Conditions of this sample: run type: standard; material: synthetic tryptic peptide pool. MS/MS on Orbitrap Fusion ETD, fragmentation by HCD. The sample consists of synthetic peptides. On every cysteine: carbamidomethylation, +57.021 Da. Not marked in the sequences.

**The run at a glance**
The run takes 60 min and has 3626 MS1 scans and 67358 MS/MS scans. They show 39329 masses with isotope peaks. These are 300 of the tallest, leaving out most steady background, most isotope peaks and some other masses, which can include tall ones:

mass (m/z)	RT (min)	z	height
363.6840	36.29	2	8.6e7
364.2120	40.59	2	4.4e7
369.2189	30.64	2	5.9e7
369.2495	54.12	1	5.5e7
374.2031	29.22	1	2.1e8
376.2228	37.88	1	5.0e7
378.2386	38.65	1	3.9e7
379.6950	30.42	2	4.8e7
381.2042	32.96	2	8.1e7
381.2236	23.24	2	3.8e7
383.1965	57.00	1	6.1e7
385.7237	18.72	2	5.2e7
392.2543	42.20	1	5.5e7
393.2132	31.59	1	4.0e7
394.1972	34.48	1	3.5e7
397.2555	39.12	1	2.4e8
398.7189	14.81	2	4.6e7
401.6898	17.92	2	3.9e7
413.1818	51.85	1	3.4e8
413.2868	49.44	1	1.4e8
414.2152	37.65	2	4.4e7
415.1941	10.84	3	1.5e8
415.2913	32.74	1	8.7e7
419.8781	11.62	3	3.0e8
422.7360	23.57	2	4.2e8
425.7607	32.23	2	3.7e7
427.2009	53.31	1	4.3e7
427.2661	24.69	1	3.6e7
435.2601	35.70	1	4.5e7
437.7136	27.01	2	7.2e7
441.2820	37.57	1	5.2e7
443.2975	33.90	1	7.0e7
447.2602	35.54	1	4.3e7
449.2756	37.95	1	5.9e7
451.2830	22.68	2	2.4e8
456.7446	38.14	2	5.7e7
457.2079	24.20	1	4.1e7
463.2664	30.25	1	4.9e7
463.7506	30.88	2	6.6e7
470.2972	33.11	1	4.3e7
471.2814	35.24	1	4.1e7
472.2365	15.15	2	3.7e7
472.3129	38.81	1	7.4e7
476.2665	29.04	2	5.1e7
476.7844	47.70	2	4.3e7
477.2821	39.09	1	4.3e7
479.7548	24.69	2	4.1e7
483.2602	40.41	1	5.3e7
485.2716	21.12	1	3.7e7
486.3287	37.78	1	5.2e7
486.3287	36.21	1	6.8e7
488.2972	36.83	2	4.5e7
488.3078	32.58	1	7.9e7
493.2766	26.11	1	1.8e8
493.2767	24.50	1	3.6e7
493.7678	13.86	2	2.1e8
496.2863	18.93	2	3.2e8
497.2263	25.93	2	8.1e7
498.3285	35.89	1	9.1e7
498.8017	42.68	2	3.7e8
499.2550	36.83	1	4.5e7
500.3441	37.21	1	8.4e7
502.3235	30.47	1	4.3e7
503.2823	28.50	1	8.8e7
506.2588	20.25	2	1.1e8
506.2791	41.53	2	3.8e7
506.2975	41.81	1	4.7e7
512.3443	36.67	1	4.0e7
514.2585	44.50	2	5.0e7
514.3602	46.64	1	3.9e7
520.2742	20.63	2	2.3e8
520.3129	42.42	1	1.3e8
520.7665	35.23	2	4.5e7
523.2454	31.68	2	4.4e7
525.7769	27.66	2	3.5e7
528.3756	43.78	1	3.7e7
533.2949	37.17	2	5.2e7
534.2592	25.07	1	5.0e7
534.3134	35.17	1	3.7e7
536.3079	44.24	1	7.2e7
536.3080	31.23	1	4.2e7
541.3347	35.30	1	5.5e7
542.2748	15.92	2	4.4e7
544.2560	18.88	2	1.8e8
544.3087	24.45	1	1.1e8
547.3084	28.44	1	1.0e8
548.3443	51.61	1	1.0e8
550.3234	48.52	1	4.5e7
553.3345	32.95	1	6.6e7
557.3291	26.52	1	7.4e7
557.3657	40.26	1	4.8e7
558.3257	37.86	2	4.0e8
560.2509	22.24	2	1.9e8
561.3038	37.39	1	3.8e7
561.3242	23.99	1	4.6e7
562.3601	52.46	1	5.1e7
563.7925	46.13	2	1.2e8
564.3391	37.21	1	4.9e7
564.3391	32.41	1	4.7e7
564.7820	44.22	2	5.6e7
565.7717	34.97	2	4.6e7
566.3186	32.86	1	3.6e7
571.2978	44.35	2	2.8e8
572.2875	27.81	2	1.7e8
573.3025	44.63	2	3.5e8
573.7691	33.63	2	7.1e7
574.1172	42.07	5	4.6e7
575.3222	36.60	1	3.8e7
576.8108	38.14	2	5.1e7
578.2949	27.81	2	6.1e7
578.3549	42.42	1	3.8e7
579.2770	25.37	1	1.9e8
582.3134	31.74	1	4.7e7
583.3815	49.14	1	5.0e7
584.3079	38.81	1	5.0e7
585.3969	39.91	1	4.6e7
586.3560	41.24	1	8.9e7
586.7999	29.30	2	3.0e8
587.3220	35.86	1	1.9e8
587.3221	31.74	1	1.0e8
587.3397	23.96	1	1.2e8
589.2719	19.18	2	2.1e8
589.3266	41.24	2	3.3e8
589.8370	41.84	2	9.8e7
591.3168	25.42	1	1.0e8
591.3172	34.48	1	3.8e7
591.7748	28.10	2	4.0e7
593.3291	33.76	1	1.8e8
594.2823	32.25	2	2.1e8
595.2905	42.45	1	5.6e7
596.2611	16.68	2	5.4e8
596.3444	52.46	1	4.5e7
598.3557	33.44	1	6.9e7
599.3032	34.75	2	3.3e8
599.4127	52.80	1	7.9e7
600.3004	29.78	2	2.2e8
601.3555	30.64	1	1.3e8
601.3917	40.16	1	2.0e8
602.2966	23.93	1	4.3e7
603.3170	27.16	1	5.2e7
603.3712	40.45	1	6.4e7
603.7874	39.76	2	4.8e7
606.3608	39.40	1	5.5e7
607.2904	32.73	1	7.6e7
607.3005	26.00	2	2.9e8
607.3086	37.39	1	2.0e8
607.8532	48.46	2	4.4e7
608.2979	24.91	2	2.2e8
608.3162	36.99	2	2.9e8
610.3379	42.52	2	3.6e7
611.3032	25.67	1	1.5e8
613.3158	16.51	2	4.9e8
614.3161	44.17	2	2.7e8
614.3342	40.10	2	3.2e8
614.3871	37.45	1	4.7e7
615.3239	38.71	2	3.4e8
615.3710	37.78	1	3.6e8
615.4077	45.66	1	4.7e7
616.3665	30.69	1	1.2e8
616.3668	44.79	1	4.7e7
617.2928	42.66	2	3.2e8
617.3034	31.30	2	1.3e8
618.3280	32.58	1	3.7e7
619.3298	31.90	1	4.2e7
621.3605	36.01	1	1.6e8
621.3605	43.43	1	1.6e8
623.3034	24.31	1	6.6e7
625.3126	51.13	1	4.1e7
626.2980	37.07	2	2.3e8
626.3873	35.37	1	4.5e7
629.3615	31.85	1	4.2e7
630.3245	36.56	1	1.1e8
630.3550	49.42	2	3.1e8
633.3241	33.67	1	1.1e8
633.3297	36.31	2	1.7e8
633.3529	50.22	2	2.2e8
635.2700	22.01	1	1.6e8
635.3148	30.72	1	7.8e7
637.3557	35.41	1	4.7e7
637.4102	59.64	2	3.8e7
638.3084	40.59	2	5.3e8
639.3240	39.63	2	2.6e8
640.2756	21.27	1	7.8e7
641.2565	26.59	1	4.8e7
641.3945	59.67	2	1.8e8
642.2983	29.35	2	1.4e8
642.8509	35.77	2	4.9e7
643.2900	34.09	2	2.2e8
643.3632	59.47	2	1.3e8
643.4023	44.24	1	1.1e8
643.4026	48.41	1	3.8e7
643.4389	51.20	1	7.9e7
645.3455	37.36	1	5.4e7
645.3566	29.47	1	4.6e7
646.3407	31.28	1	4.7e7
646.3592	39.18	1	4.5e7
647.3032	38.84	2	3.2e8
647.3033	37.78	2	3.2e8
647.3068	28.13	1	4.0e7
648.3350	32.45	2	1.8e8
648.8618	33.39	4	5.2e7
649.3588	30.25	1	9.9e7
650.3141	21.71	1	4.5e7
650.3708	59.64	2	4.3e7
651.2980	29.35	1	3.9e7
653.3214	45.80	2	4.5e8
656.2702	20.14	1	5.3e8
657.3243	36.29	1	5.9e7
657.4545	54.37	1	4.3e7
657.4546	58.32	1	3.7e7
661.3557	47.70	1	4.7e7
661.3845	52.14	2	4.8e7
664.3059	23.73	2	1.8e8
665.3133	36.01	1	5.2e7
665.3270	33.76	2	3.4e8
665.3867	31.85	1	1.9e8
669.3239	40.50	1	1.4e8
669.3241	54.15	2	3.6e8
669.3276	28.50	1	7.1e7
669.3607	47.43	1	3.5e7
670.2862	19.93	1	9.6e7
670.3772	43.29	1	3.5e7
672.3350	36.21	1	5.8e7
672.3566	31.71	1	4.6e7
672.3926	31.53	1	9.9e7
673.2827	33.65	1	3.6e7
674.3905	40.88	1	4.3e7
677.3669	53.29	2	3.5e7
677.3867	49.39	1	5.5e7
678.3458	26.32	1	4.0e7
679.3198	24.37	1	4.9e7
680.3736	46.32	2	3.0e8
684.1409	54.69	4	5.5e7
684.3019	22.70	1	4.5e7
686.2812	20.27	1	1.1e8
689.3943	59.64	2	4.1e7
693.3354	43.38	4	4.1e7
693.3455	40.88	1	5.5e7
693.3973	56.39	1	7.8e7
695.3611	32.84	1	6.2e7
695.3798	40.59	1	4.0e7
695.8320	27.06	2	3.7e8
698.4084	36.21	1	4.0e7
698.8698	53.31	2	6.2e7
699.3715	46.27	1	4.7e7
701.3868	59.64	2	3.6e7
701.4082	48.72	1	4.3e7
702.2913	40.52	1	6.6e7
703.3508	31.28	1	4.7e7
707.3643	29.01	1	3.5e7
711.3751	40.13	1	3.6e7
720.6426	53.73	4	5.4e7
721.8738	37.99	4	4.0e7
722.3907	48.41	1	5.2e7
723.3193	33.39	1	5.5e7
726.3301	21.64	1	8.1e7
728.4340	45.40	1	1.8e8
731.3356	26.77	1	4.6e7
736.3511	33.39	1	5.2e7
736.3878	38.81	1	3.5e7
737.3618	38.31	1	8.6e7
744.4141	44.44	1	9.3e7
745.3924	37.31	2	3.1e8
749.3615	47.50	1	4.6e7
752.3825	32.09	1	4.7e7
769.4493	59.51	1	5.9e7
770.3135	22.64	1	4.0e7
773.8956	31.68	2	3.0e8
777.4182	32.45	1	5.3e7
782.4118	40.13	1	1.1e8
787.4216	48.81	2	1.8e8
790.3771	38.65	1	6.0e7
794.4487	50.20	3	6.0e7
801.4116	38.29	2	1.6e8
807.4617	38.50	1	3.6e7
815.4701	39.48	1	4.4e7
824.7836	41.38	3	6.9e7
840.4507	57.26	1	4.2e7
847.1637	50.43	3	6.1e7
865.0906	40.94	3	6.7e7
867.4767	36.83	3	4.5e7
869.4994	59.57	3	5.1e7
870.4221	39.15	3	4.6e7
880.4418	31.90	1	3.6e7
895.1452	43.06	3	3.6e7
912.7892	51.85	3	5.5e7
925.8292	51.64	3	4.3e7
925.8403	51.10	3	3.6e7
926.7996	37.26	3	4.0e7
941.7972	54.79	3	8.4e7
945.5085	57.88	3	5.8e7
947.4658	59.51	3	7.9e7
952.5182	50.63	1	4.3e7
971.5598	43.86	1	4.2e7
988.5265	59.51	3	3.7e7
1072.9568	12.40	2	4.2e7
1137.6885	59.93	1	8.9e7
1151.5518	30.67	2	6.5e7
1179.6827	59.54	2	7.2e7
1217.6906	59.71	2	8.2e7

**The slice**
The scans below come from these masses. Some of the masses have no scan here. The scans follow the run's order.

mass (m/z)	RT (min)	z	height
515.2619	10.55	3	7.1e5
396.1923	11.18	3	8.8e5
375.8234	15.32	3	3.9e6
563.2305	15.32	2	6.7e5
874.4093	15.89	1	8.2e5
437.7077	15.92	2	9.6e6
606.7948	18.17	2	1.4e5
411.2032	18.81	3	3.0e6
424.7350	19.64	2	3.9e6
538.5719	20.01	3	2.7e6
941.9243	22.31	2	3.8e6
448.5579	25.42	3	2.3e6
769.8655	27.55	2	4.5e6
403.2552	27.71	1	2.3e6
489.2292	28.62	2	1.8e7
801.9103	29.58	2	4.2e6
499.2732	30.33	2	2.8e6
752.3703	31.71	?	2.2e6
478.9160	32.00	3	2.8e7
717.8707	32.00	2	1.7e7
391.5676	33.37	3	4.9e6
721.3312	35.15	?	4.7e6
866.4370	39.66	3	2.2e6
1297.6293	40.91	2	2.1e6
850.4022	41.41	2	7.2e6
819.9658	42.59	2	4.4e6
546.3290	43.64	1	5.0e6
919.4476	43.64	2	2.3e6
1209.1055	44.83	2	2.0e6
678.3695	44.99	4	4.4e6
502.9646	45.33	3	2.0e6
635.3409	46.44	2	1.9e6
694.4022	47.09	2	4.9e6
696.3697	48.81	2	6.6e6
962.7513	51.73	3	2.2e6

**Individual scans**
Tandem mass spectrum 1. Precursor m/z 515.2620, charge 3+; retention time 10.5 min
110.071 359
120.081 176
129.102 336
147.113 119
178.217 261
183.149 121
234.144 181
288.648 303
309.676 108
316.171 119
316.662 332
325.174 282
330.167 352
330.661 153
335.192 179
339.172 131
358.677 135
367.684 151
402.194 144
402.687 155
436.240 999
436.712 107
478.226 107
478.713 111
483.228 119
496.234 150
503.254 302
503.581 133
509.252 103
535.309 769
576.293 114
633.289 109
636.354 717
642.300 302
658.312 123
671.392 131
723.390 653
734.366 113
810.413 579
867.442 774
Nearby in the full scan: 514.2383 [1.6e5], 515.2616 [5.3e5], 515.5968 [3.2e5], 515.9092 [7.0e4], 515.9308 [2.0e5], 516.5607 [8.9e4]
Identified fragments: H immonium = 110.071; y_1-H2O = 129.102; y_1 = 147.113; a_2 = 183.149; y_2 = 234.144; b_5++ = 288.648; y_6-H2O++ = 309.676; b_6-H2O++ = 330.167; b_6-NH3++ = 330.661; y_3 = 335.192; b_6++ = 339.172; b_7-H2O++ = 358.677; b_7++ = 367.684; b_8-H2O++ = 402.194; b_8-NH3++ = 402.687; y_4 = 436.240; b_10-H2O++ = 496.234; p-H2O+++ = 509.252; y_5 = 535.309; b_5 = 576.293; y_6 = 636.354; y_13-H2O++ = 658.312; y_7 = 723.390; b_7 = 734.366; y_8 = 810.413; y_9 = 867.442
Rank 1: PLHNNTGSSTVTTSK
Estimated confidence: 99%

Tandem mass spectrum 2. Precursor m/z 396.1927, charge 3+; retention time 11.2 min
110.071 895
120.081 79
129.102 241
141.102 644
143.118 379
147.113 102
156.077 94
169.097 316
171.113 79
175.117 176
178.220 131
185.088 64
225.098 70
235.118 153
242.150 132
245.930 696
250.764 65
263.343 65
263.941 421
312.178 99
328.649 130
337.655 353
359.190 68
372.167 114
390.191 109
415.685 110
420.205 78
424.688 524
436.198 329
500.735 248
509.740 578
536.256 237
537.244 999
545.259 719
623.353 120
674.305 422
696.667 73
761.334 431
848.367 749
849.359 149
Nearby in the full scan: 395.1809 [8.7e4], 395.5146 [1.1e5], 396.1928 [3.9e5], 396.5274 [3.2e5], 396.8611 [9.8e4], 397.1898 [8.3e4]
Identified fragments: H immonium = 110.071; a_2 = 141.102; internal-GL-CO = 143.118; b_2 = 169.097; internal-GL = 171.113; y_1 = 175.117; internal-SH = 225.098; internal-AGL = 242.150; y_5-H2O++ = 328.649; y_5++ = 337.655; y_6-H2O++ = 372.167; p-H2O+++ = 390.191; y_7-H2O++ = 415.685; y_7++ = 424.688; y_3 = 436.198; y_9-H2O++ = 500.735; y_9++ = 509.740; y_10-H2O++ = 536.256; y_4 = 537.244; y_10++ = 545.259; y_5 = 674.305; y_6 = 761.334; y_7 = 848.367; y_7 iso1 = 849.359
Rank 1: PAGLSSHTCTR
Estimated confidence: 99%

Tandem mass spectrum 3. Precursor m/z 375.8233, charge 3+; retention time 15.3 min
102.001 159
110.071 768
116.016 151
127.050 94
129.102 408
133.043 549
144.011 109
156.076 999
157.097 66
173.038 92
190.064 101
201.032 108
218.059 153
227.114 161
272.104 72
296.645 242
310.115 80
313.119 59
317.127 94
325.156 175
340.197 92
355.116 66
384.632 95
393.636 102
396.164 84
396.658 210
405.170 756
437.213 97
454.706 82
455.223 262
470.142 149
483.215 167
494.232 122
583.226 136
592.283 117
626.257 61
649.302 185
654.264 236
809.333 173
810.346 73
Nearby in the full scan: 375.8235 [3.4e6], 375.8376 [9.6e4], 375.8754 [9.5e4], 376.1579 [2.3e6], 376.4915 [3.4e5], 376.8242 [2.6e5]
Identified fragments: H immonium = 110.071; internal-GV-CO = 129.102; a_1 = 133.043; y_1 = 156.076; internal-GV = 157.097; a_2 = 190.064; b_2 = 218.059; y_2 = 227.114; y_5++ = 296.645; internal-GHD = 310.115; b_3 = 317.127; y_6++ = 325.156; y_3 = 340.197; internal-CGH = 355.116; b_7-H2O++ = 384.632; b_7++ = 393.636; y_7-H2O++ = 396.164; y_7++ = 405.170; y_4-H2O = 437.213; y_8++ = 454.706; y_4 = 455.223; internal-CGHD = 470.142; y_9++ = 483.215; y_5 = 592.283; y_6 = 649.302; y_7 = 809.333; y_7 iso1 = 810.346
Rank 1: CGVCGHDLAH
Estimated confidence: 99%

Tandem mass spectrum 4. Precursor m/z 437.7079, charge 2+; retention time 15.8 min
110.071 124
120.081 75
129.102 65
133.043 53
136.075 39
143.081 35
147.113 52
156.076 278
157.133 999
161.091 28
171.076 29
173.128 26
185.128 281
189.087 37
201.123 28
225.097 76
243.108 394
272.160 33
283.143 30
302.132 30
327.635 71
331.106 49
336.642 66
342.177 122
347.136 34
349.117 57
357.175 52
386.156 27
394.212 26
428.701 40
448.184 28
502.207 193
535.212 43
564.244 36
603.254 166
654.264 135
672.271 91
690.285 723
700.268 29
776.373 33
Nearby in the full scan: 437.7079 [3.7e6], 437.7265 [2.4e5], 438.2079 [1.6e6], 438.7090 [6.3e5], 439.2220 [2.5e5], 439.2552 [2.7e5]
Identified fragments: H immonium = 110.071; C(cam) immonium = 133.043; y_1 = 156.076; a_2 = 157.133; internal-ST-CO = 161.091; internal-ST-H2O = 171.076; internal-LS-CO = 173.128; b_2 = 185.128; internal-ST = 189.087; internal-LS = 201.123; y_2-H2O = 225.097; y_2 = 243.108; b_3 = 272.160; y_5++ = 302.132; internal-STC-H2O = 331.106; y_6-H2O++ = 336.642; y_3 = 342.177; internal-CVS = 347.136; internal-STC = 349.117; p-H2O++ = 428.701; internal-STCV = 448.184; y_4 = 502.207; y_5 = 603.254; y_6-H2O = 672.271; y_6 = 690.285
Rank 1: ALSTCVSH
Estimated confidence: 99%

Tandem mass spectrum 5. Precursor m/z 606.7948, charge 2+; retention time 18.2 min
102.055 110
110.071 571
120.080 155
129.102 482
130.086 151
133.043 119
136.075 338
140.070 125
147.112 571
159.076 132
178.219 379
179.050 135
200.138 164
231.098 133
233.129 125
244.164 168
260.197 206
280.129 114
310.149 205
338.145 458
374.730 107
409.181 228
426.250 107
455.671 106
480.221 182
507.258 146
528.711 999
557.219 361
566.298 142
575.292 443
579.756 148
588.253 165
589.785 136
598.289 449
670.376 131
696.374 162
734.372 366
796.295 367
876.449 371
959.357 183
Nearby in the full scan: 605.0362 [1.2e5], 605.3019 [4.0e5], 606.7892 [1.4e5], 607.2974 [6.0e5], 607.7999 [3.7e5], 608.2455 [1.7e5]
Identified fragments: none
Rank 1: not identified

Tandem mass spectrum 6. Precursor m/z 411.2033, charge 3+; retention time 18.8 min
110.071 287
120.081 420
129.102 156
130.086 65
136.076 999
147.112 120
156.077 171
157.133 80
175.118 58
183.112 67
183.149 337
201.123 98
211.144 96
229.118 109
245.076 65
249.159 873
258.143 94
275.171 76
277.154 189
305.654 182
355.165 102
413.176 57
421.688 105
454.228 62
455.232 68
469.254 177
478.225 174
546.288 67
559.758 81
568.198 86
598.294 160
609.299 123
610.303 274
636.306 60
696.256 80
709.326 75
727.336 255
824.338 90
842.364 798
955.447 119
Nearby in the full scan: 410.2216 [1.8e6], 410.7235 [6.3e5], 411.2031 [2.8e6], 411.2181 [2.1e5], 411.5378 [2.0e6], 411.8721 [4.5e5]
Identified fragments: H immonium = 110.071; y_1-H2O = 129.102; y_1-NH3 = 130.086; Y immonium = 136.076; y_1 = 147.112; internal-LD-CO = 201.123; internal-LD = 229.118; internal-DE = 245.076; a_2 = 249.159; y_2-NH3 = 258.143; y_2 = 275.171; b_2 = 277.154; y_6-H2O++ = 355.165; y_7-NH3++ = 413.176; y_7++ = 421.688; y_4 = 469.254; y_8++ = 478.225; y_9++ = 559.758; y_5 = 598.294; y_6-H2O = 709.326; y_6 = 727.336; y_7 = 842.364; y_8 = 955.447
Rank 1: IYLDEEGHQK
Estimated confidence: 99%

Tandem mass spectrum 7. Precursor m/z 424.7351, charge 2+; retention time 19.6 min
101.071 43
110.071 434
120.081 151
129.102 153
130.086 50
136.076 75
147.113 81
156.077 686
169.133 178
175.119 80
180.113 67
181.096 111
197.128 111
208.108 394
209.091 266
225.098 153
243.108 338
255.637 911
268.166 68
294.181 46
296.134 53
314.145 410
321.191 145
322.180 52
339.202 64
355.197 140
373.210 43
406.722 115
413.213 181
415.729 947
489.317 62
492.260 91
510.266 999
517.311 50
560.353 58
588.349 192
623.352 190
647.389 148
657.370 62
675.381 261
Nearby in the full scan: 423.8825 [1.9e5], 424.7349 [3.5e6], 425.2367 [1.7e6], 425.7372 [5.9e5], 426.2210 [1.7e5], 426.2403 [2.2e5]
Identified fragments: a_1 = 101.071; H immonium = 110.071; y_1 = 156.077; internal-PV-CO = 169.133; internal-PV = 197.128; b_2-H2O = 208.108; b_2-NH3 = 209.091; y_2-H2O = 225.098; y_2 = 243.108; y_5++ = 255.637; internal-PVA = 268.166; y_3-H2O = 296.134; y_3 = 314.145; b_3-H2O = 321.191; b_3-NH3 = 322.180; b_3 = 339.202; internal-PVAS = 355.197; y_4 = 413.213; p-H2O++ = 415.729; y_5-H2O = 492.260; y_5 = 510.266; b_5-H2O = 517.311; b_6-H2O = 588.349; y_6 = 623.352; b_7-H2O = 675.381
Rank 1: QPIPVASH
Estimated confidence: 99%

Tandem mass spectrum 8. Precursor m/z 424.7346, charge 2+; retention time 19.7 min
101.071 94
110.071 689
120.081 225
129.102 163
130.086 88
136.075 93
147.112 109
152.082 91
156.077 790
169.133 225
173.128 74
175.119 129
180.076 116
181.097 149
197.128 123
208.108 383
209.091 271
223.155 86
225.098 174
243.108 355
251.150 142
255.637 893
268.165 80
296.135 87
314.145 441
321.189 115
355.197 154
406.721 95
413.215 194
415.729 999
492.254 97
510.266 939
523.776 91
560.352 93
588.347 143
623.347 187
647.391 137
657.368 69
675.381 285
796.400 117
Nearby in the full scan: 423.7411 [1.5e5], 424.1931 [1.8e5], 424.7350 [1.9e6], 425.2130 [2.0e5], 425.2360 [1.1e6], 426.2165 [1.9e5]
The same precursor as scan 7 and at about the same time. Shared peaks include that scan's y_1, y_2, y_3, y_4, y_5, y_5++ and y_6.
Identified fragments: a_1 = 101.071; H immonium = 110.071; y_1 = 156.077; internal-PV-CO = 169.133; internal-PV = 197.128; b_2-H2O = 208.108; b_2-NH3 = 209.091; y_2-H2O = 225.098; y_2 = 243.108; y_5++ = 255.637; internal-PVA = 268.165; y_3-H2O = 296.135; y_3 = 314.145; b_3-H2O = 321.189; internal-PVAS = 355.197; y_4 = 413.215; p-H2O++ = 415.729; y_5-H2O = 492.254; y_5 = 510.266; b_6-H2O = 588.347; y_6 = 623.347; b_7-H2O = 675.381
Rank 1: QPIPVASH
Estimated confidence: 99%

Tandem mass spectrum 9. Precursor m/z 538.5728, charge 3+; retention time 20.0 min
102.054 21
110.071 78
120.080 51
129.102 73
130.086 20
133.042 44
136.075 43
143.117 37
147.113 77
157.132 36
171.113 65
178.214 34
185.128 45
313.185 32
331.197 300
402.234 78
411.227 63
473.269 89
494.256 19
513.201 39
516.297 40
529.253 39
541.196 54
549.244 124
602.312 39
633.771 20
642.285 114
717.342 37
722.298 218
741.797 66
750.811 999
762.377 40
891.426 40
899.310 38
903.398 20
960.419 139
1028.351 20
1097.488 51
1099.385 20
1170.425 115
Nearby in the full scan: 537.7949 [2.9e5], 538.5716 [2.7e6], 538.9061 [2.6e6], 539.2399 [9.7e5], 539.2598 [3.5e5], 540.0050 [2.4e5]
Identified fragments: E immonium = 102.054; H immonium = 110.071; y_1-H2O = 129.102; y_1-NH3 = 130.086; C(cam) immonium = 133.042; a_2 = 143.117; y_1 = 147.113; b_2 = 171.113; y_3-H2O = 313.185; y_3 = 331.197; y_4 = 402.234; y_5 = 473.269; internal-GCWH = 541.196; y_11++ = 549.244; y_6 = 602.312; y_12-NH3++ = 633.771; y_7 = 717.342; y_13++ = 722.298; y_14-H2O++ = 741.797; y_14++ = 750.811; y_9 = 903.398; y_10 = 960.419; y_11 = 1097.488
Rank 1: LGCWHGGEDEAAPSK
Estimated confidence: 99%

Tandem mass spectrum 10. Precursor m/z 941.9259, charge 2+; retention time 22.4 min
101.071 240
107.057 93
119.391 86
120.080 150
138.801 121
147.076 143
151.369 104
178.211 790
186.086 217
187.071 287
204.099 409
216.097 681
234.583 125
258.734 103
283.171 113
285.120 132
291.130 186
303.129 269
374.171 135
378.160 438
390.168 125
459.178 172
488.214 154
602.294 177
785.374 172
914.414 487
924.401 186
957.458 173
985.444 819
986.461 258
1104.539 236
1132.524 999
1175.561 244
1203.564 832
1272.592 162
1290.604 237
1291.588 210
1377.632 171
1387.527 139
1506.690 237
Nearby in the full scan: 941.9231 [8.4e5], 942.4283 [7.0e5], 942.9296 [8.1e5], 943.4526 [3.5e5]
Identified fragments: Q immonium = 101.071; F immonium = 120.080; y_2-H2O = 186.086; y_2-NH3 = 187.071; y_2 = 204.099; internal-SQ = 216.097; internal-SSQ-H2O = 285.120; y_3 = 291.130; internal-SSQ = 303.129; internal-ASSQ = 374.171; y_4 = 378.160; internal-EEEA = 459.178; y_5-H2O = 488.214; b_10++ = 602.294; b_6 = 785.374; b_7 = 914.414; a_8 = 957.458; b_8 = 985.444; b_8 iso1 = 986.461; a_9 = 1104.539; b_9 = 1132.524; a_10 = 1175.561; b_10 = 1203.564; b_11-H2O = 1272.592; b_11 = 1290.604; b_11 iso1 = 1291.588; b_12 = 1377.632
Rank 1: LQREEEEAFASSQSSQG
Estimated confidence: 99%

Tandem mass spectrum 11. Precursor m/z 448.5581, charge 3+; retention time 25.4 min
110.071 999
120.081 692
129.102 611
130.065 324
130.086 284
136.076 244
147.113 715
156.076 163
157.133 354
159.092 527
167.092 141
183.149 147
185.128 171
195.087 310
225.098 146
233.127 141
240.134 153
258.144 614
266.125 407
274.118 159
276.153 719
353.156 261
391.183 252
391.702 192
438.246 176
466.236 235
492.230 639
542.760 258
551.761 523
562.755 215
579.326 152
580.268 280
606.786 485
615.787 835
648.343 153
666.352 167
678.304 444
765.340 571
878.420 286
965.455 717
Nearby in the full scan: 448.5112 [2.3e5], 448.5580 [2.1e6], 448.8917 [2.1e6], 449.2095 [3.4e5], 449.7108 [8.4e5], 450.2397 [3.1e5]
Identified fragments: H immonium = 110.071; y_1-H2O = 129.102; y_2-NH3++ = 130.065; y_1-NH3 = 130.086; y_1 = 147.113; a_2 = 157.133; W immonium = 159.092; internal-GH-CO = 167.092; b_2 = 185.128; internal-GH = 195.087; internal-HS = 225.098; y_2-H2O = 258.144; internal-AGH = 266.125; internal-SW = 274.118; y_2 = 276.153; internal-AGHS = 353.156; y_3 = 391.183; a_5 = 438.246; b_5 = 466.236; y_4 = 492.230; y_9-H2O++ = 542.760; y_9++ = 551.761; b_6 = 579.326; y_10++ = 580.268; y_11-H2O++ = 606.786; y_11++ = 615.787; b_7-H2O = 648.343; b_7 = 666.352; y_5 = 678.304; y_6 = 765.340; y_7 = 878.420; y_8 = 965.455
Rank 1: LAGHSLSWTDEK
Estimated confidence: 99%

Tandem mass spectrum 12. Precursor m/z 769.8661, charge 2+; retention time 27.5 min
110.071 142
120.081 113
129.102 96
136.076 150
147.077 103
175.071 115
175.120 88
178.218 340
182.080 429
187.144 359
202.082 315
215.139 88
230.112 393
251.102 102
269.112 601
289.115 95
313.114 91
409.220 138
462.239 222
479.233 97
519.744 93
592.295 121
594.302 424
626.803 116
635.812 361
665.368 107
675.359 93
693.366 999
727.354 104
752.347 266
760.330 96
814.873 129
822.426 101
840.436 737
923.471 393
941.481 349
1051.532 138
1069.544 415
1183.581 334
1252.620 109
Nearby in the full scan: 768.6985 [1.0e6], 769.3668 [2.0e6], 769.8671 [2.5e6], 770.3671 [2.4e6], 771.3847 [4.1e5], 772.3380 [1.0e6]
Identified fragments: H immonium = 110.071; F immonium = 120.081; Y immonium = 136.076; internal-SS-CO = 147.077; internal-SS = 175.071; y_1 = 182.080; a_2 = 187.144; internal-NS = 202.082; b_2 = 215.139; internal-TQ = 230.112; y_2-H2O = 251.102; y_2 = 269.112; internal-NSS = 289.115; b_4 = 409.220; b_9-H2O++ = 462.239; b_11++ = 592.295; b_6 = 594.302; b_12-H2O++ = 626.803; b_12++ = 635.812; a_7 = 665.368; b_7-H2O = 675.359; b_7 = 693.366; b_8-H2O = 822.426; b_8 = 840.436; b_9-H2O = 923.471; b_9 = 941.481; b_10-H2O = 1051.532; b_10 = 1069.544; b_11 = 1183.581; b_12-H2O = 1252.620
Rank 1: TIGHGQVFTQNSSY
Estimated confidence: 99%

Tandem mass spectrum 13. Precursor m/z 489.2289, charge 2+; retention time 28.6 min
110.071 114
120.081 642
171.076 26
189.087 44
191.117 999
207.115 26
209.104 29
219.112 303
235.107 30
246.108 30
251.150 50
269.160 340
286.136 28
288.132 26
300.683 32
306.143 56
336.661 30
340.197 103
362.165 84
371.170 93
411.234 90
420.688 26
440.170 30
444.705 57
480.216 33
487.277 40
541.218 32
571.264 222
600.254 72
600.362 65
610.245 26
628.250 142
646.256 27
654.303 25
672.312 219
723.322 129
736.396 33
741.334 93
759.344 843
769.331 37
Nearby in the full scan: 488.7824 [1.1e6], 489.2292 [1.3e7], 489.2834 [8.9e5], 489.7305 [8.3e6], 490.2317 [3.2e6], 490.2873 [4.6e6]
Identified fragments: H immonium = 110.071; F immonium = 120.081; internal-ST-H2O = 171.076; internal-ST = 189.087; a_2 = 191.117; internal-FS-CO = 207.115; internal-AH = 209.104; b_2 = 219.112; internal-FS = 235.107; y_2-H2O = 251.150; y_2 = 269.160; y_5++ = 286.136; b_3-H2O = 288.132; b_3 = 306.143; y_6++ = 336.661; y_3 = 340.197; y_7-H2O++ = 371.170; y_4 = 411.234; internal-CAAH = 440.170; y_8-H2O++ = 444.705; y_5 = 571.264; y_6-H2O = 654.303; y_6 = 672.312; y_7-H2O = 741.334; y_7 = 759.344
Rank 1: AFSTCAAHL
Estimated confidence: 99%

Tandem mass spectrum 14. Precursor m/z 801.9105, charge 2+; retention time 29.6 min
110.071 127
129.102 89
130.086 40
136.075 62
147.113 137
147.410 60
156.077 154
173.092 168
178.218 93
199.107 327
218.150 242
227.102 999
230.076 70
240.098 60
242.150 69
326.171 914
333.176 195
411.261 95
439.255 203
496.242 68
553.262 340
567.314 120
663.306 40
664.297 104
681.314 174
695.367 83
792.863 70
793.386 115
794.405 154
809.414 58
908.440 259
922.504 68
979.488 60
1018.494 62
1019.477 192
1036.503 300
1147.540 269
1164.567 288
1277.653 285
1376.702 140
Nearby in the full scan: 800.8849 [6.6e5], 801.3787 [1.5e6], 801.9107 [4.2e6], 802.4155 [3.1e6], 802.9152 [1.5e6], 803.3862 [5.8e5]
Identified fragments: y_1-H2O = 129.102; y_1-NH3 = 130.086; Y immonium = 136.075; y_1 = 147.113; a_2 = 199.107; y_2 = 218.150; b_2 = 227.102; internal-LQ = 242.150; b_3 = 326.171; y_3 = 333.176; a_4 = 411.261; b_4 = 439.255; y_4 = 496.242; y_5 = 553.262; b_5 = 567.314; y_6-H2O = 663.306; y_6-NH3 = 664.297; y_6 = 681.314; b_6 = 695.367; p-NH3++ = 793.386; y_7 = 794.405; b_7 = 809.414; y_8 = 908.440; b_8 = 922.504; y_9-H2O = 1018.494; y_9-NH3 = 1019.477; y_9 = 1036.503; y_10-NH3 = 1147.540; y_10 = 1164.567; y_11 = 1277.653; y_12 = 1376.702
Rank 1: PEVLQQNLQGYDAK
Estimated confidence: 99%

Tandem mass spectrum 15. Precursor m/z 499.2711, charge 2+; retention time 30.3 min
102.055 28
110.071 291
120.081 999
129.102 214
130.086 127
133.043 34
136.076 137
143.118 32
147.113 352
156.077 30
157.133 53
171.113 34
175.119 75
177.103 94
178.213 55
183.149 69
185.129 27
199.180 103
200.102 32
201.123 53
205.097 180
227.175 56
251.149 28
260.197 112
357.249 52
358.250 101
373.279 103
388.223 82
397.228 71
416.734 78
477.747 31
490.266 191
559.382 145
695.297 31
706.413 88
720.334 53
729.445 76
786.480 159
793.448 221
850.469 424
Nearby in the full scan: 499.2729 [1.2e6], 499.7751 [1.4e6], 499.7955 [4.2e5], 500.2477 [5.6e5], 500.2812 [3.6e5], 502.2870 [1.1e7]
Identified fragments: F immonium = 120.081; y_1-H2O = 129.102; y_1-NH3 = 130.086; y_1 = 147.113; a_2 = 177.103; internal-LI-CO = 199.180; b_2 = 205.097; internal-LI = 227.175; y_2 = 260.197; y_3 = 373.279; y_7-H2O++ = 388.223; y_7++ = 397.228; y_8-H2O++ = 416.734; p-H2O++ = 490.266; y_5 = 559.382; y_6 = 706.413; b_7-H2O = 720.334; y_7-CH4SO = 729.445; y_8-CH4SO = 786.480; y_7 = 793.448; y_8 = 850.469
Rank 1: FGSM(+15.99)SVLIK
Estimated confidence: 99%

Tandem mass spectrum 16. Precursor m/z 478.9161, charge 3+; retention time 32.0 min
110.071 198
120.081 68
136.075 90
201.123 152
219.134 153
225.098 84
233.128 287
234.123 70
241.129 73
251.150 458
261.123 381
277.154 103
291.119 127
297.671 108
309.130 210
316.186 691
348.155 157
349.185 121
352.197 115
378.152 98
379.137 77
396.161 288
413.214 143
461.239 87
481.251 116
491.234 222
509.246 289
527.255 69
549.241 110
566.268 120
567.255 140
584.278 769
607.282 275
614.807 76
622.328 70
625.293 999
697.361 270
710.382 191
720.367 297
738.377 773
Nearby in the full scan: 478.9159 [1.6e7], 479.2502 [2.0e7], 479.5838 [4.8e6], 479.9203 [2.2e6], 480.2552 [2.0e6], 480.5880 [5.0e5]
Identified fragments: H immonium = 110.071; internal-SL = 201.123; internal-HS = 225.098; b_2 = 251.150; internal-GNH = 309.130; y_7++ = 349.185; b_3 = 352.197; internal-GNHS = 396.161; y_4 = 413.214; y_5-H2O = 509.246; y_5 = 527.255; y_6-H2O = 566.268; y_6-NH3 = 567.255; y_6 = 584.278; b_6-H2O = 607.282; b_12-H2O++ = 614.807; b_6 = 625.293; y_7 = 697.361; a_7 = 710.382; b_7-H2O = 720.367; b_7 = 738.377
Rank 1: LHTASDLLGNHSLG
Estimated confidence: 99%

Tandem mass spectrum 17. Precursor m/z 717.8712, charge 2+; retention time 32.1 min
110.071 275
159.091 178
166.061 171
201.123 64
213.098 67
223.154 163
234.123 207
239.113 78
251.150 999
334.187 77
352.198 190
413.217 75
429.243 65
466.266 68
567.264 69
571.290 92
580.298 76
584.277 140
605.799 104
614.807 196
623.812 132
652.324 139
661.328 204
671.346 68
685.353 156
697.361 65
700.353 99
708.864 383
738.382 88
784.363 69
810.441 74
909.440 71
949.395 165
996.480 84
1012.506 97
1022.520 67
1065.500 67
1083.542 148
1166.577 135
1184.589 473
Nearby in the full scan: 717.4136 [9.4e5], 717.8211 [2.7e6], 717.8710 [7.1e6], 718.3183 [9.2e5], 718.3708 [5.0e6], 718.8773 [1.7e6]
Same neutral mass as scan 16, in a different charge state and at about the same time. Shared peaks include scan 16's b_2, b_3, b_7, y_4, y_6 and y_7.
Identified fragments: H immonium = 110.071; internal-SL = 201.123; a_2 = 223.154; internal-HT = 239.113; b_2 = 251.150; b_3-H2O = 334.187; b_3 = 352.198; y_4 = 413.217; b_11-H2O++ = 571.290; b_11++ = 580.298; y_6 = 584.277; b_12-H2O++ = 614.807; b_12++ = 623.812; y_13-H2O++ = 652.324; y_13++ = 661.328; b_13-H2O++ = 671.346; y_7 = 697.361; p-H2O++ = 708.864; b_7 = 738.382; y_8 = 810.441; y_10 = 1012.506; b_10 = 1022.520; y_11 = 1083.542; y_12-H2O = 1166.577; y_12 = 1184.589
Rank 1: LHTASDLLGNHSLG
Estimated confidence: 99%

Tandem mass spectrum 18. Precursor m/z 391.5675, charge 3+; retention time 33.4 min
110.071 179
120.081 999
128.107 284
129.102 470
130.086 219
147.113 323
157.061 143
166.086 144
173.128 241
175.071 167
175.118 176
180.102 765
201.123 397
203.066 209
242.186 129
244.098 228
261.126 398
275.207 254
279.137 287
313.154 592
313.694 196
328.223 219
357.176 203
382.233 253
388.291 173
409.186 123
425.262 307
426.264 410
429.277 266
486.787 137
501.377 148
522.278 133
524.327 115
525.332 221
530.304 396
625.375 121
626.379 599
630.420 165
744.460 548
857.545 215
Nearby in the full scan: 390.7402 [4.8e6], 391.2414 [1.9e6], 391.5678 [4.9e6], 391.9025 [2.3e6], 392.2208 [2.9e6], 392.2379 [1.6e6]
Identified fragments: y_1-H2O = 129.102; y_1-NH3 = 130.086; y_1 = 147.113; a_2 = 173.128; b_2 = 201.123; y_2 = 275.207; internal-LNE = 357.176; y_3 = 388.291; y_7++ = 429.277; y_8++ = 486.787; y_4 = 501.377; y_9++ = 530.304; y_5 = 630.420; y_6 = 744.460; y_7 = 857.545
Rank 1: ISDLNELLKK
Estimated confidence: 99%

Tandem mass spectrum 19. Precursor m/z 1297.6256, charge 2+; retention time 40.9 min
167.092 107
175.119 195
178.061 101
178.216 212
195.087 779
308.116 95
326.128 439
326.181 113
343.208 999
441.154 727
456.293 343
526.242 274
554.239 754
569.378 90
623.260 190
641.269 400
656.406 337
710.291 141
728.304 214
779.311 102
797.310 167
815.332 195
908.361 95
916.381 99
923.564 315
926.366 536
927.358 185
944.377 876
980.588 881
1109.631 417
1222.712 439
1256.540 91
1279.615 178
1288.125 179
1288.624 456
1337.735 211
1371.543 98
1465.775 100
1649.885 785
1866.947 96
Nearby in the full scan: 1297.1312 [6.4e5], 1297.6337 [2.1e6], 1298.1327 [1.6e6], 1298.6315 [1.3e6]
Identified fragments: a_2 = 167.092; y_1 = 175.119; b_2 = 195.087; b_3-H2O = 308.116; b_3 = 326.128; y_3-NH3 = 326.181; y_3 = 343.208; b_4 = 441.154; y_4 = 456.293; a_5 = 526.242; b_5 = 554.239; y_5 = 569.378; b_6-H2O = 623.260; b_6 = 641.269; y_6 = 656.406; b_7-H2O = 710.291; b_7 = 728.304; b_8 = 815.332; a_9 = 916.381; y_9 = 923.564; b_9-H2O = 926.366; b_9-H2O iso1 = 927.358; b_9 = 944.377; y_10 = 980.588; y_11 = 1109.631; y_12 = 1222.712; p-H2O++ = 1288.125; p-NH3++ = 1288.624; y_13 = 1337.735; b_13 = 1371.543; y_16 = 1649.885
Rank 1: GHMDLSSSEPSQDIEGPGLSILPAR with an M+1 precursor
Estimated confidence: 90%

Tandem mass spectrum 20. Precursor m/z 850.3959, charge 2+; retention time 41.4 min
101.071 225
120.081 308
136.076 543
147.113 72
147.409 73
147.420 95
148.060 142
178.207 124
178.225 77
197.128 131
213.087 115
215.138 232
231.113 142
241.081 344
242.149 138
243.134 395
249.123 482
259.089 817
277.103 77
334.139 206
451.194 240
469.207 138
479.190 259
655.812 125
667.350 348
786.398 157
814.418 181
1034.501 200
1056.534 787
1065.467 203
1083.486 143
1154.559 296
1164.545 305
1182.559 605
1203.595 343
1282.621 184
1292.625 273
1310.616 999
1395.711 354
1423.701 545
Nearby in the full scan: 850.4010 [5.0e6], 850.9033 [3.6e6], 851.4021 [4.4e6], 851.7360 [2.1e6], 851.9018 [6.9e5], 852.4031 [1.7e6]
Identified fragments: Q immonium = 101.071; F immonium = 120.081; Y immonium = 136.076; y_1 = 148.060; internal-IE-CO = 215.138; internal-QI = 242.149; internal-IE = 243.134; a_2 = 249.123; y_2-H2O = 259.089; y_2 = 277.103; b_3 = 334.139; b_4-H2O = 479.190; b_11++ = 655.812; internal-PRDAVQ = 667.350; y_9 = 1056.534; b_9 = 1083.486; a_10 = 1154.559; b_10-H2O = 1164.545; b_10 = 1182.559; y_10 = 1203.595; a_11 = 1282.621; b_11 = 1310.616; a_12 = 1395.711; b_12 = 1423.701
Rank 1: EFGYFPRDAVQIEE
Estimated confidence: 90%

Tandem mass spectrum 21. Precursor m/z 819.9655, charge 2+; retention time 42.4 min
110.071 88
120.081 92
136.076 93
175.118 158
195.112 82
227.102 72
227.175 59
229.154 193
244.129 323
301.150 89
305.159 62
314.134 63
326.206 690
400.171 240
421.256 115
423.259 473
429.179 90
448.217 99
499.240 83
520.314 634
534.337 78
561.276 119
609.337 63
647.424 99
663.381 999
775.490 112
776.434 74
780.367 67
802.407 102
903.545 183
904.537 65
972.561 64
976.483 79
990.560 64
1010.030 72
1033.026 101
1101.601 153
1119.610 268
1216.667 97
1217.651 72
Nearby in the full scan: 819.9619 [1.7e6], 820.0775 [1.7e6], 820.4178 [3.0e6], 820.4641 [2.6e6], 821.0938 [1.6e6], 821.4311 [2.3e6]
Identified fragments: H immonium = 110.071; internal-PP = 195.112; internal-EP = 227.102; b_2 = 227.175; y_2 = 229.154; internal-SEP = 314.134; y_3 = 326.206; internal-LIHG = 421.256; y_4 = 423.259; y_5 = 520.314; b_5 = 534.337; b_6 = 647.424; b_7 = 775.490; b_9 = 903.545; b_9 iso1 = 904.537; b_10-H2O = 972.561; b_10 = 990.560; b_11-H2O = 1101.601; b_11 = 1119.610; b_12 = 1216.667; b_12 iso1 = 1217.651
Rank 1: ILIHGLQGASEPPPPL
Estimated confidence: 99%

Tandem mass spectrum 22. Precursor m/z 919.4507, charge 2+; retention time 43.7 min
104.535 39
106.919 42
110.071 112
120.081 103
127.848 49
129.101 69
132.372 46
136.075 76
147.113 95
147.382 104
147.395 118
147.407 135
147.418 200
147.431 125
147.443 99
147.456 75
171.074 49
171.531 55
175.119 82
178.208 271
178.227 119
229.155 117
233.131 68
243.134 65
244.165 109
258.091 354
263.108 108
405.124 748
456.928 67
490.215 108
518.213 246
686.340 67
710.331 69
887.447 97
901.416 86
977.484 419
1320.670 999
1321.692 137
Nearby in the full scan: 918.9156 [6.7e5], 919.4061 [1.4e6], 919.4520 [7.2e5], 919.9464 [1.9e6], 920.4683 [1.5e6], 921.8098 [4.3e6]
Identified fragments: F immonium = 120.081; y_1-H2O = 129.101; Y immonium = 136.075; y_1 = 147.113; y_2 = 244.165; b_2 = 258.091; b_3 = 405.124; a_4 = 490.215; b_4 = 518.213; y_6 = 710.331; p-CH4SO++ = 887.447; y_9 = 977.484; y_12 = 1320.670; y_12 iso1 = 1321.692
Rank 1: PCM(+15.99)IPFVPVAYDTSPK
Estimated confidence: 90%

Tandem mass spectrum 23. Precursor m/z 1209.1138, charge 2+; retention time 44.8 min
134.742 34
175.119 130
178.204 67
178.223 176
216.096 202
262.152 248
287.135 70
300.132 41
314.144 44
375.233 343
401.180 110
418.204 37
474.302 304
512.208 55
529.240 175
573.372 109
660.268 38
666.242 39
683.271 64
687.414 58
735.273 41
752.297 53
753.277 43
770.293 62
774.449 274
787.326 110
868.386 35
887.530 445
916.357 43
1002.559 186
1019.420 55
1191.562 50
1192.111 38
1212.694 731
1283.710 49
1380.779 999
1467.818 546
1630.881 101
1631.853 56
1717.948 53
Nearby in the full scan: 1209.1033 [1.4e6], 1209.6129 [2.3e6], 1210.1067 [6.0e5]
Identified fragments: y_1 = 175.119; b_2 = 216.096; y_2 = 262.152; b_3 = 287.135; internal-NQG = 300.132; internal-QAN = 314.144; y_3 = 375.233; b_4 = 401.180; y_4 = 474.302; b_5-NH3 = 512.208; b_5 = 529.240; y_5 = 573.372; b_7-NH3 = 683.271; y_6 = 687.414; b_8-NH3 = 770.293; y_7 = 774.449; b_8 = 787.326; y_8 = 887.530; y_9 = 1002.559; b_10-H2O = 1019.420; y_11 = 1212.694; y_12 = 1283.710; y_13 = 1380.779; y_14 = 1467.818; y_15 = 1630.881
Rank 1: SQANQGNSYSPAPLDLSNVVLSR
Estimated confidence: 90%

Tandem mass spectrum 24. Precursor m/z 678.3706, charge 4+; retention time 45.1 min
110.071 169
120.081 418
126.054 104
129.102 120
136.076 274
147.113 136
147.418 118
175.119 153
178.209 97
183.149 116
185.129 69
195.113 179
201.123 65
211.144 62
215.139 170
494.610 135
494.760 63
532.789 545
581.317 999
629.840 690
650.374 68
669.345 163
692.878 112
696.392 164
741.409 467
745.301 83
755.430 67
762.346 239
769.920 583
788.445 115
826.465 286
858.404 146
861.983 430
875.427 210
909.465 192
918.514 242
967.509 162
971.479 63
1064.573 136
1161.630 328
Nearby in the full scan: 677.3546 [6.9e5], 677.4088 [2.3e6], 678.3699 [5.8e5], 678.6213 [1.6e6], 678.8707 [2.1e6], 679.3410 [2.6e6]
Identified fragments: H immonium = 110.071; Y immonium = 136.076; internal-PL-CO = 183.149; internal-LA = 185.129; internal-PP = 195.113; internal-IS = 201.123; internal-PL = 211.144; a_2 = 215.139; y_13+++ = 494.610; y_18+++ = 650.374; y_12++ = 692.878; y_13++ = 741.409; b_6-NH3 = 745.301; b_6 = 762.346; y_14++ = 769.920; y_15++ = 826.465; b_7-NH3 = 858.404; y_16++ = 861.983; b_7 = 875.427; y_8 = 909.465; y_17++ = 918.514; b_8-NH3 = 971.479
Rank 1: LENYQNLLALGPPLHKPDVISHLE
Estimated confidence: 90%

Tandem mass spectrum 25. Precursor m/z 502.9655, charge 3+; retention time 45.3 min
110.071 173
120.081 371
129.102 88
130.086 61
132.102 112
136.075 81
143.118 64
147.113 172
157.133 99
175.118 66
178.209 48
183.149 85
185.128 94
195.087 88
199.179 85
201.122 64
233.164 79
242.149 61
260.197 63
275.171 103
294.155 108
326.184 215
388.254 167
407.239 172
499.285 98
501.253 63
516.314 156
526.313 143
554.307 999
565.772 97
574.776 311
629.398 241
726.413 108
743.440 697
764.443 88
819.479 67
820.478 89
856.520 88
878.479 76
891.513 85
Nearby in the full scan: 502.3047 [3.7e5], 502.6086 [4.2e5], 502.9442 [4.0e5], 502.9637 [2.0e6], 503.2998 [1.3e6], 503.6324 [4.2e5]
Identified fragments: H immonium = 110.071; F immonium = 120.081; y_1-H2O = 129.102; y_1-NH3 = 130.086; y_1 = 147.113; b_2 = 195.087; y_2-NH3 = 201.122; internal-LQ = 242.149; y_3 = 275.171; b_3 = 294.155; b_6++ = 326.184; y_4 = 388.254; b_4 = 407.239; y_5-NH3 = 499.285; y_5 = 516.314; a_5 = 526.313; b_5 = 554.307; y_6 = 629.398; y_7-NH3 = 726.413; y_7 = 743.440; b_7 = 764.443; y_8 = 856.520; b_8 = 878.479
Rank 1: GHVLFPLNLQLGAK
Estimated confidence: 99%

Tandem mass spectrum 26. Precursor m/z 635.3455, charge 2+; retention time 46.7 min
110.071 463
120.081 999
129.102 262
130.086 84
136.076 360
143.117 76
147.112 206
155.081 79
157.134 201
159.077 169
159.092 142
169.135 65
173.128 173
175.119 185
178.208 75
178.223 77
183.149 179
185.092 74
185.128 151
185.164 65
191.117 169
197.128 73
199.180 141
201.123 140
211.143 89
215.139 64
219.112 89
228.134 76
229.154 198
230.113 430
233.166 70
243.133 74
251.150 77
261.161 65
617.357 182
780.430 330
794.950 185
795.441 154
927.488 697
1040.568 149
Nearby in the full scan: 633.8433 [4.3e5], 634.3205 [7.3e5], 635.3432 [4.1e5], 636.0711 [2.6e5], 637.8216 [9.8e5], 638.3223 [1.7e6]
Identified fragments: F immonium = 120.081; Y immonium = 136.076; internal-AI-CO = 157.134; b_2 = 159.077; internal-SL-CO = 173.128; y_1 = 175.119; internal-AI = 185.128; internal-SL = 201.123; internal-LE-CO = 215.139; b_3 = 230.113; internal-IF-CO = 233.166; internal-LE = 243.133; internal-IF = 261.161; y_5 = 617.357; y_6 = 780.430; y_7 = 927.488; y_8 = 1040.568
Rank 1: SAAIFYLESLR
Estimated confidence: 99%

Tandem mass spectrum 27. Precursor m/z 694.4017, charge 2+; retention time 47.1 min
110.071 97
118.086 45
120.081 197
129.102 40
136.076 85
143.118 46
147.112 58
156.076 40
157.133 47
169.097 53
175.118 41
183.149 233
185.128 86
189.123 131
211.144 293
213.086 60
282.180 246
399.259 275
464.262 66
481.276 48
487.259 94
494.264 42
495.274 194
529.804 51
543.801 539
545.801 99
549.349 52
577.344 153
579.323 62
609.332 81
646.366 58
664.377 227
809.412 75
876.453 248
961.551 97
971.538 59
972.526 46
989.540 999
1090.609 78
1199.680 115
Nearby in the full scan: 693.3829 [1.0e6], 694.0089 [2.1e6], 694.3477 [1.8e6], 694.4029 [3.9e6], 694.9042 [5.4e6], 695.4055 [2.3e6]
Identified fragments: H immonium = 110.071; y_1 = 118.086; internal-LA-CO = 157.133; internal-LP-CO = 183.149; internal-LA = 185.128; y_2 = 189.123; internal-LP = 211.144; internal-PD = 213.086; internal-PLA = 282.180; y_4 = 399.259; b_4 = 464.262; b_9++ = 495.274; b_10++ = 543.801; a_5 = 549.349; b_5 = 577.344; y_11-H2O++ = 579.323; b_6-H2O = 646.366; b_6 = 664.377; b_8 = 876.453; a_9 = 961.551; b_9-H2O = 971.538; b_9-H2O iso1 = 972.526; b_9 = 989.540; b_11 = 1199.680
Rank 1: VLNHLSPDLPLAV
Estimated confidence: 99%

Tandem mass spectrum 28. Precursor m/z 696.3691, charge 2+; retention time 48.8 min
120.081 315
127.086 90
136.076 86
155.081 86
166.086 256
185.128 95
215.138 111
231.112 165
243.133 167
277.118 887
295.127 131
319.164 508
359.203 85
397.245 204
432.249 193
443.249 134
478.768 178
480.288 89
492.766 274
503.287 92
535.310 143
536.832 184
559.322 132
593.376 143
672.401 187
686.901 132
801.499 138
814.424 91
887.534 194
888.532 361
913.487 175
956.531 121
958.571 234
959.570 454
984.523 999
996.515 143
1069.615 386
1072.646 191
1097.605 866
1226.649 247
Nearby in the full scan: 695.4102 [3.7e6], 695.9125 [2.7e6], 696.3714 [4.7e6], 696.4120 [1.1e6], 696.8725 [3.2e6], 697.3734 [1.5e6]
Identified fragments: F immonium = 120.081; a_2 = 127.086; b_2 = 155.081; y_1 = 166.086; internal-AI = 185.128; internal-IE-CO = 215.138; internal-IE = 243.133; y_2-H2O = 277.118; y_2 = 295.127; b_9++ = 492.766; b_7 = 814.424; b_8 = 913.487; a_9 = 956.531; b_9 = 984.523; y_8 = 996.515; a_10 = 1069.615; b_10 = 1097.605; b_11 = 1226.649
Rank 1: GPLQFRDVAIEF
Estimated confidence: 99%

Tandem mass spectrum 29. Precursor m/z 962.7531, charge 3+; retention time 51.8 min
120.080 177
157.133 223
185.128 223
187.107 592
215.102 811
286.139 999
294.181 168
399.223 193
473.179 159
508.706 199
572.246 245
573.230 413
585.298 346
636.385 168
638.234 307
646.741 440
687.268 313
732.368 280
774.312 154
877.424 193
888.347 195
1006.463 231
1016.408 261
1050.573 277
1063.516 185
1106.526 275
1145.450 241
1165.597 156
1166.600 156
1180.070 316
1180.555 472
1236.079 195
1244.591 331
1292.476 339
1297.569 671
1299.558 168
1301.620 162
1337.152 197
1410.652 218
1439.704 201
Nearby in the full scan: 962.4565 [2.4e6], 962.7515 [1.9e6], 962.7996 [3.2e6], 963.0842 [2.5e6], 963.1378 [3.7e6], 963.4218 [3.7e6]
Identified fragments: F immonium = 120.080; internal-IA-CO = 157.133; internal-IA = 185.128; internal-DV-CO = 187.107; internal-DV = 215.102; y_2 = 294.181; b_4 = 473.179; b_9++ = 508.706; b_5 = 572.246; b_10++ = 573.230; y_5 = 585.298; b_11-NH3++ = 638.234; b_11++ = 646.741; b_6 = 687.268; y_6 = 732.368; b_7 = 774.312; b_8 = 888.347; b_9 = 1016.408; b_10 = 1145.450; b_11 = 1292.476; y_11 = 1297.569; y_12 = 1410.652
Rank 1: HGYDVDSNQEM(+15.99)IALGCSNFFGSFFK
Estimated confidence: 99%

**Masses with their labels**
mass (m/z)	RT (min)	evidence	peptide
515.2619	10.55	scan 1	PLHNNTGSSTVTTSK
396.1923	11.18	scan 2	PAGLSSHTCTR
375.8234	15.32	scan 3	CGVCGHDLAH
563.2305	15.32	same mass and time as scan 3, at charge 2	CGVCGHDLAH
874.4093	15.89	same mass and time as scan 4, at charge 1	ALSTCVSH
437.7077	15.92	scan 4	ALSTCVSH
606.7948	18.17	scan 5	not assigned
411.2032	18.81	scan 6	IYLDEEGHQK
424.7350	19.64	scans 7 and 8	QPIPVASH
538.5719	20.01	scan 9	LGCWHGGEDEAAPSK
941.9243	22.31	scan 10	LQREEEEAFASSQSSQG
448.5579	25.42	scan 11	LAGHSLSWTDEK
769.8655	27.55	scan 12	TIGHGQVFTQNSSY
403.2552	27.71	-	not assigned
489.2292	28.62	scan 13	AFSTCAAHL
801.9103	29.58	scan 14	PEVLQQNLQGYDAK
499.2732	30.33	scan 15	FGSM(+15.99)SVLIK
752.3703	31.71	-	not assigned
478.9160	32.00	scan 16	LHTASDLLGNHSLG
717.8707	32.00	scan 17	LHTASDLLGNHSLG
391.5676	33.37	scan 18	ISDLNELLKK
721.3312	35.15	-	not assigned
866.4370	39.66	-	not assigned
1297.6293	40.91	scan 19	GHMDLSSSEPSQDIEGPGLSILPAR with an M+1 precursor
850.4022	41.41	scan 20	EFGYFPRDAVQIEE
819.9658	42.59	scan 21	ILIHGLQGASEPPPPL
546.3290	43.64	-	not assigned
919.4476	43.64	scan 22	PCM(+15.99)IPFVPVAYDTSPK
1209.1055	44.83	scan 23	SQANQGNSYSPAPLDLSNVVLSR
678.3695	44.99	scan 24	LENYQNLLALGPPLHKPDVISHLE
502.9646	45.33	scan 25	GHVLFPLNLQLGAK
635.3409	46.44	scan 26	SAAIFYLESLR
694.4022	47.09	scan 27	VLNHLSPDLPLAV
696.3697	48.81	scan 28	GPLQFRDVAIEF
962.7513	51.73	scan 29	HGYDVDSNQEM(+15.99)IALGCSNFFGSFFK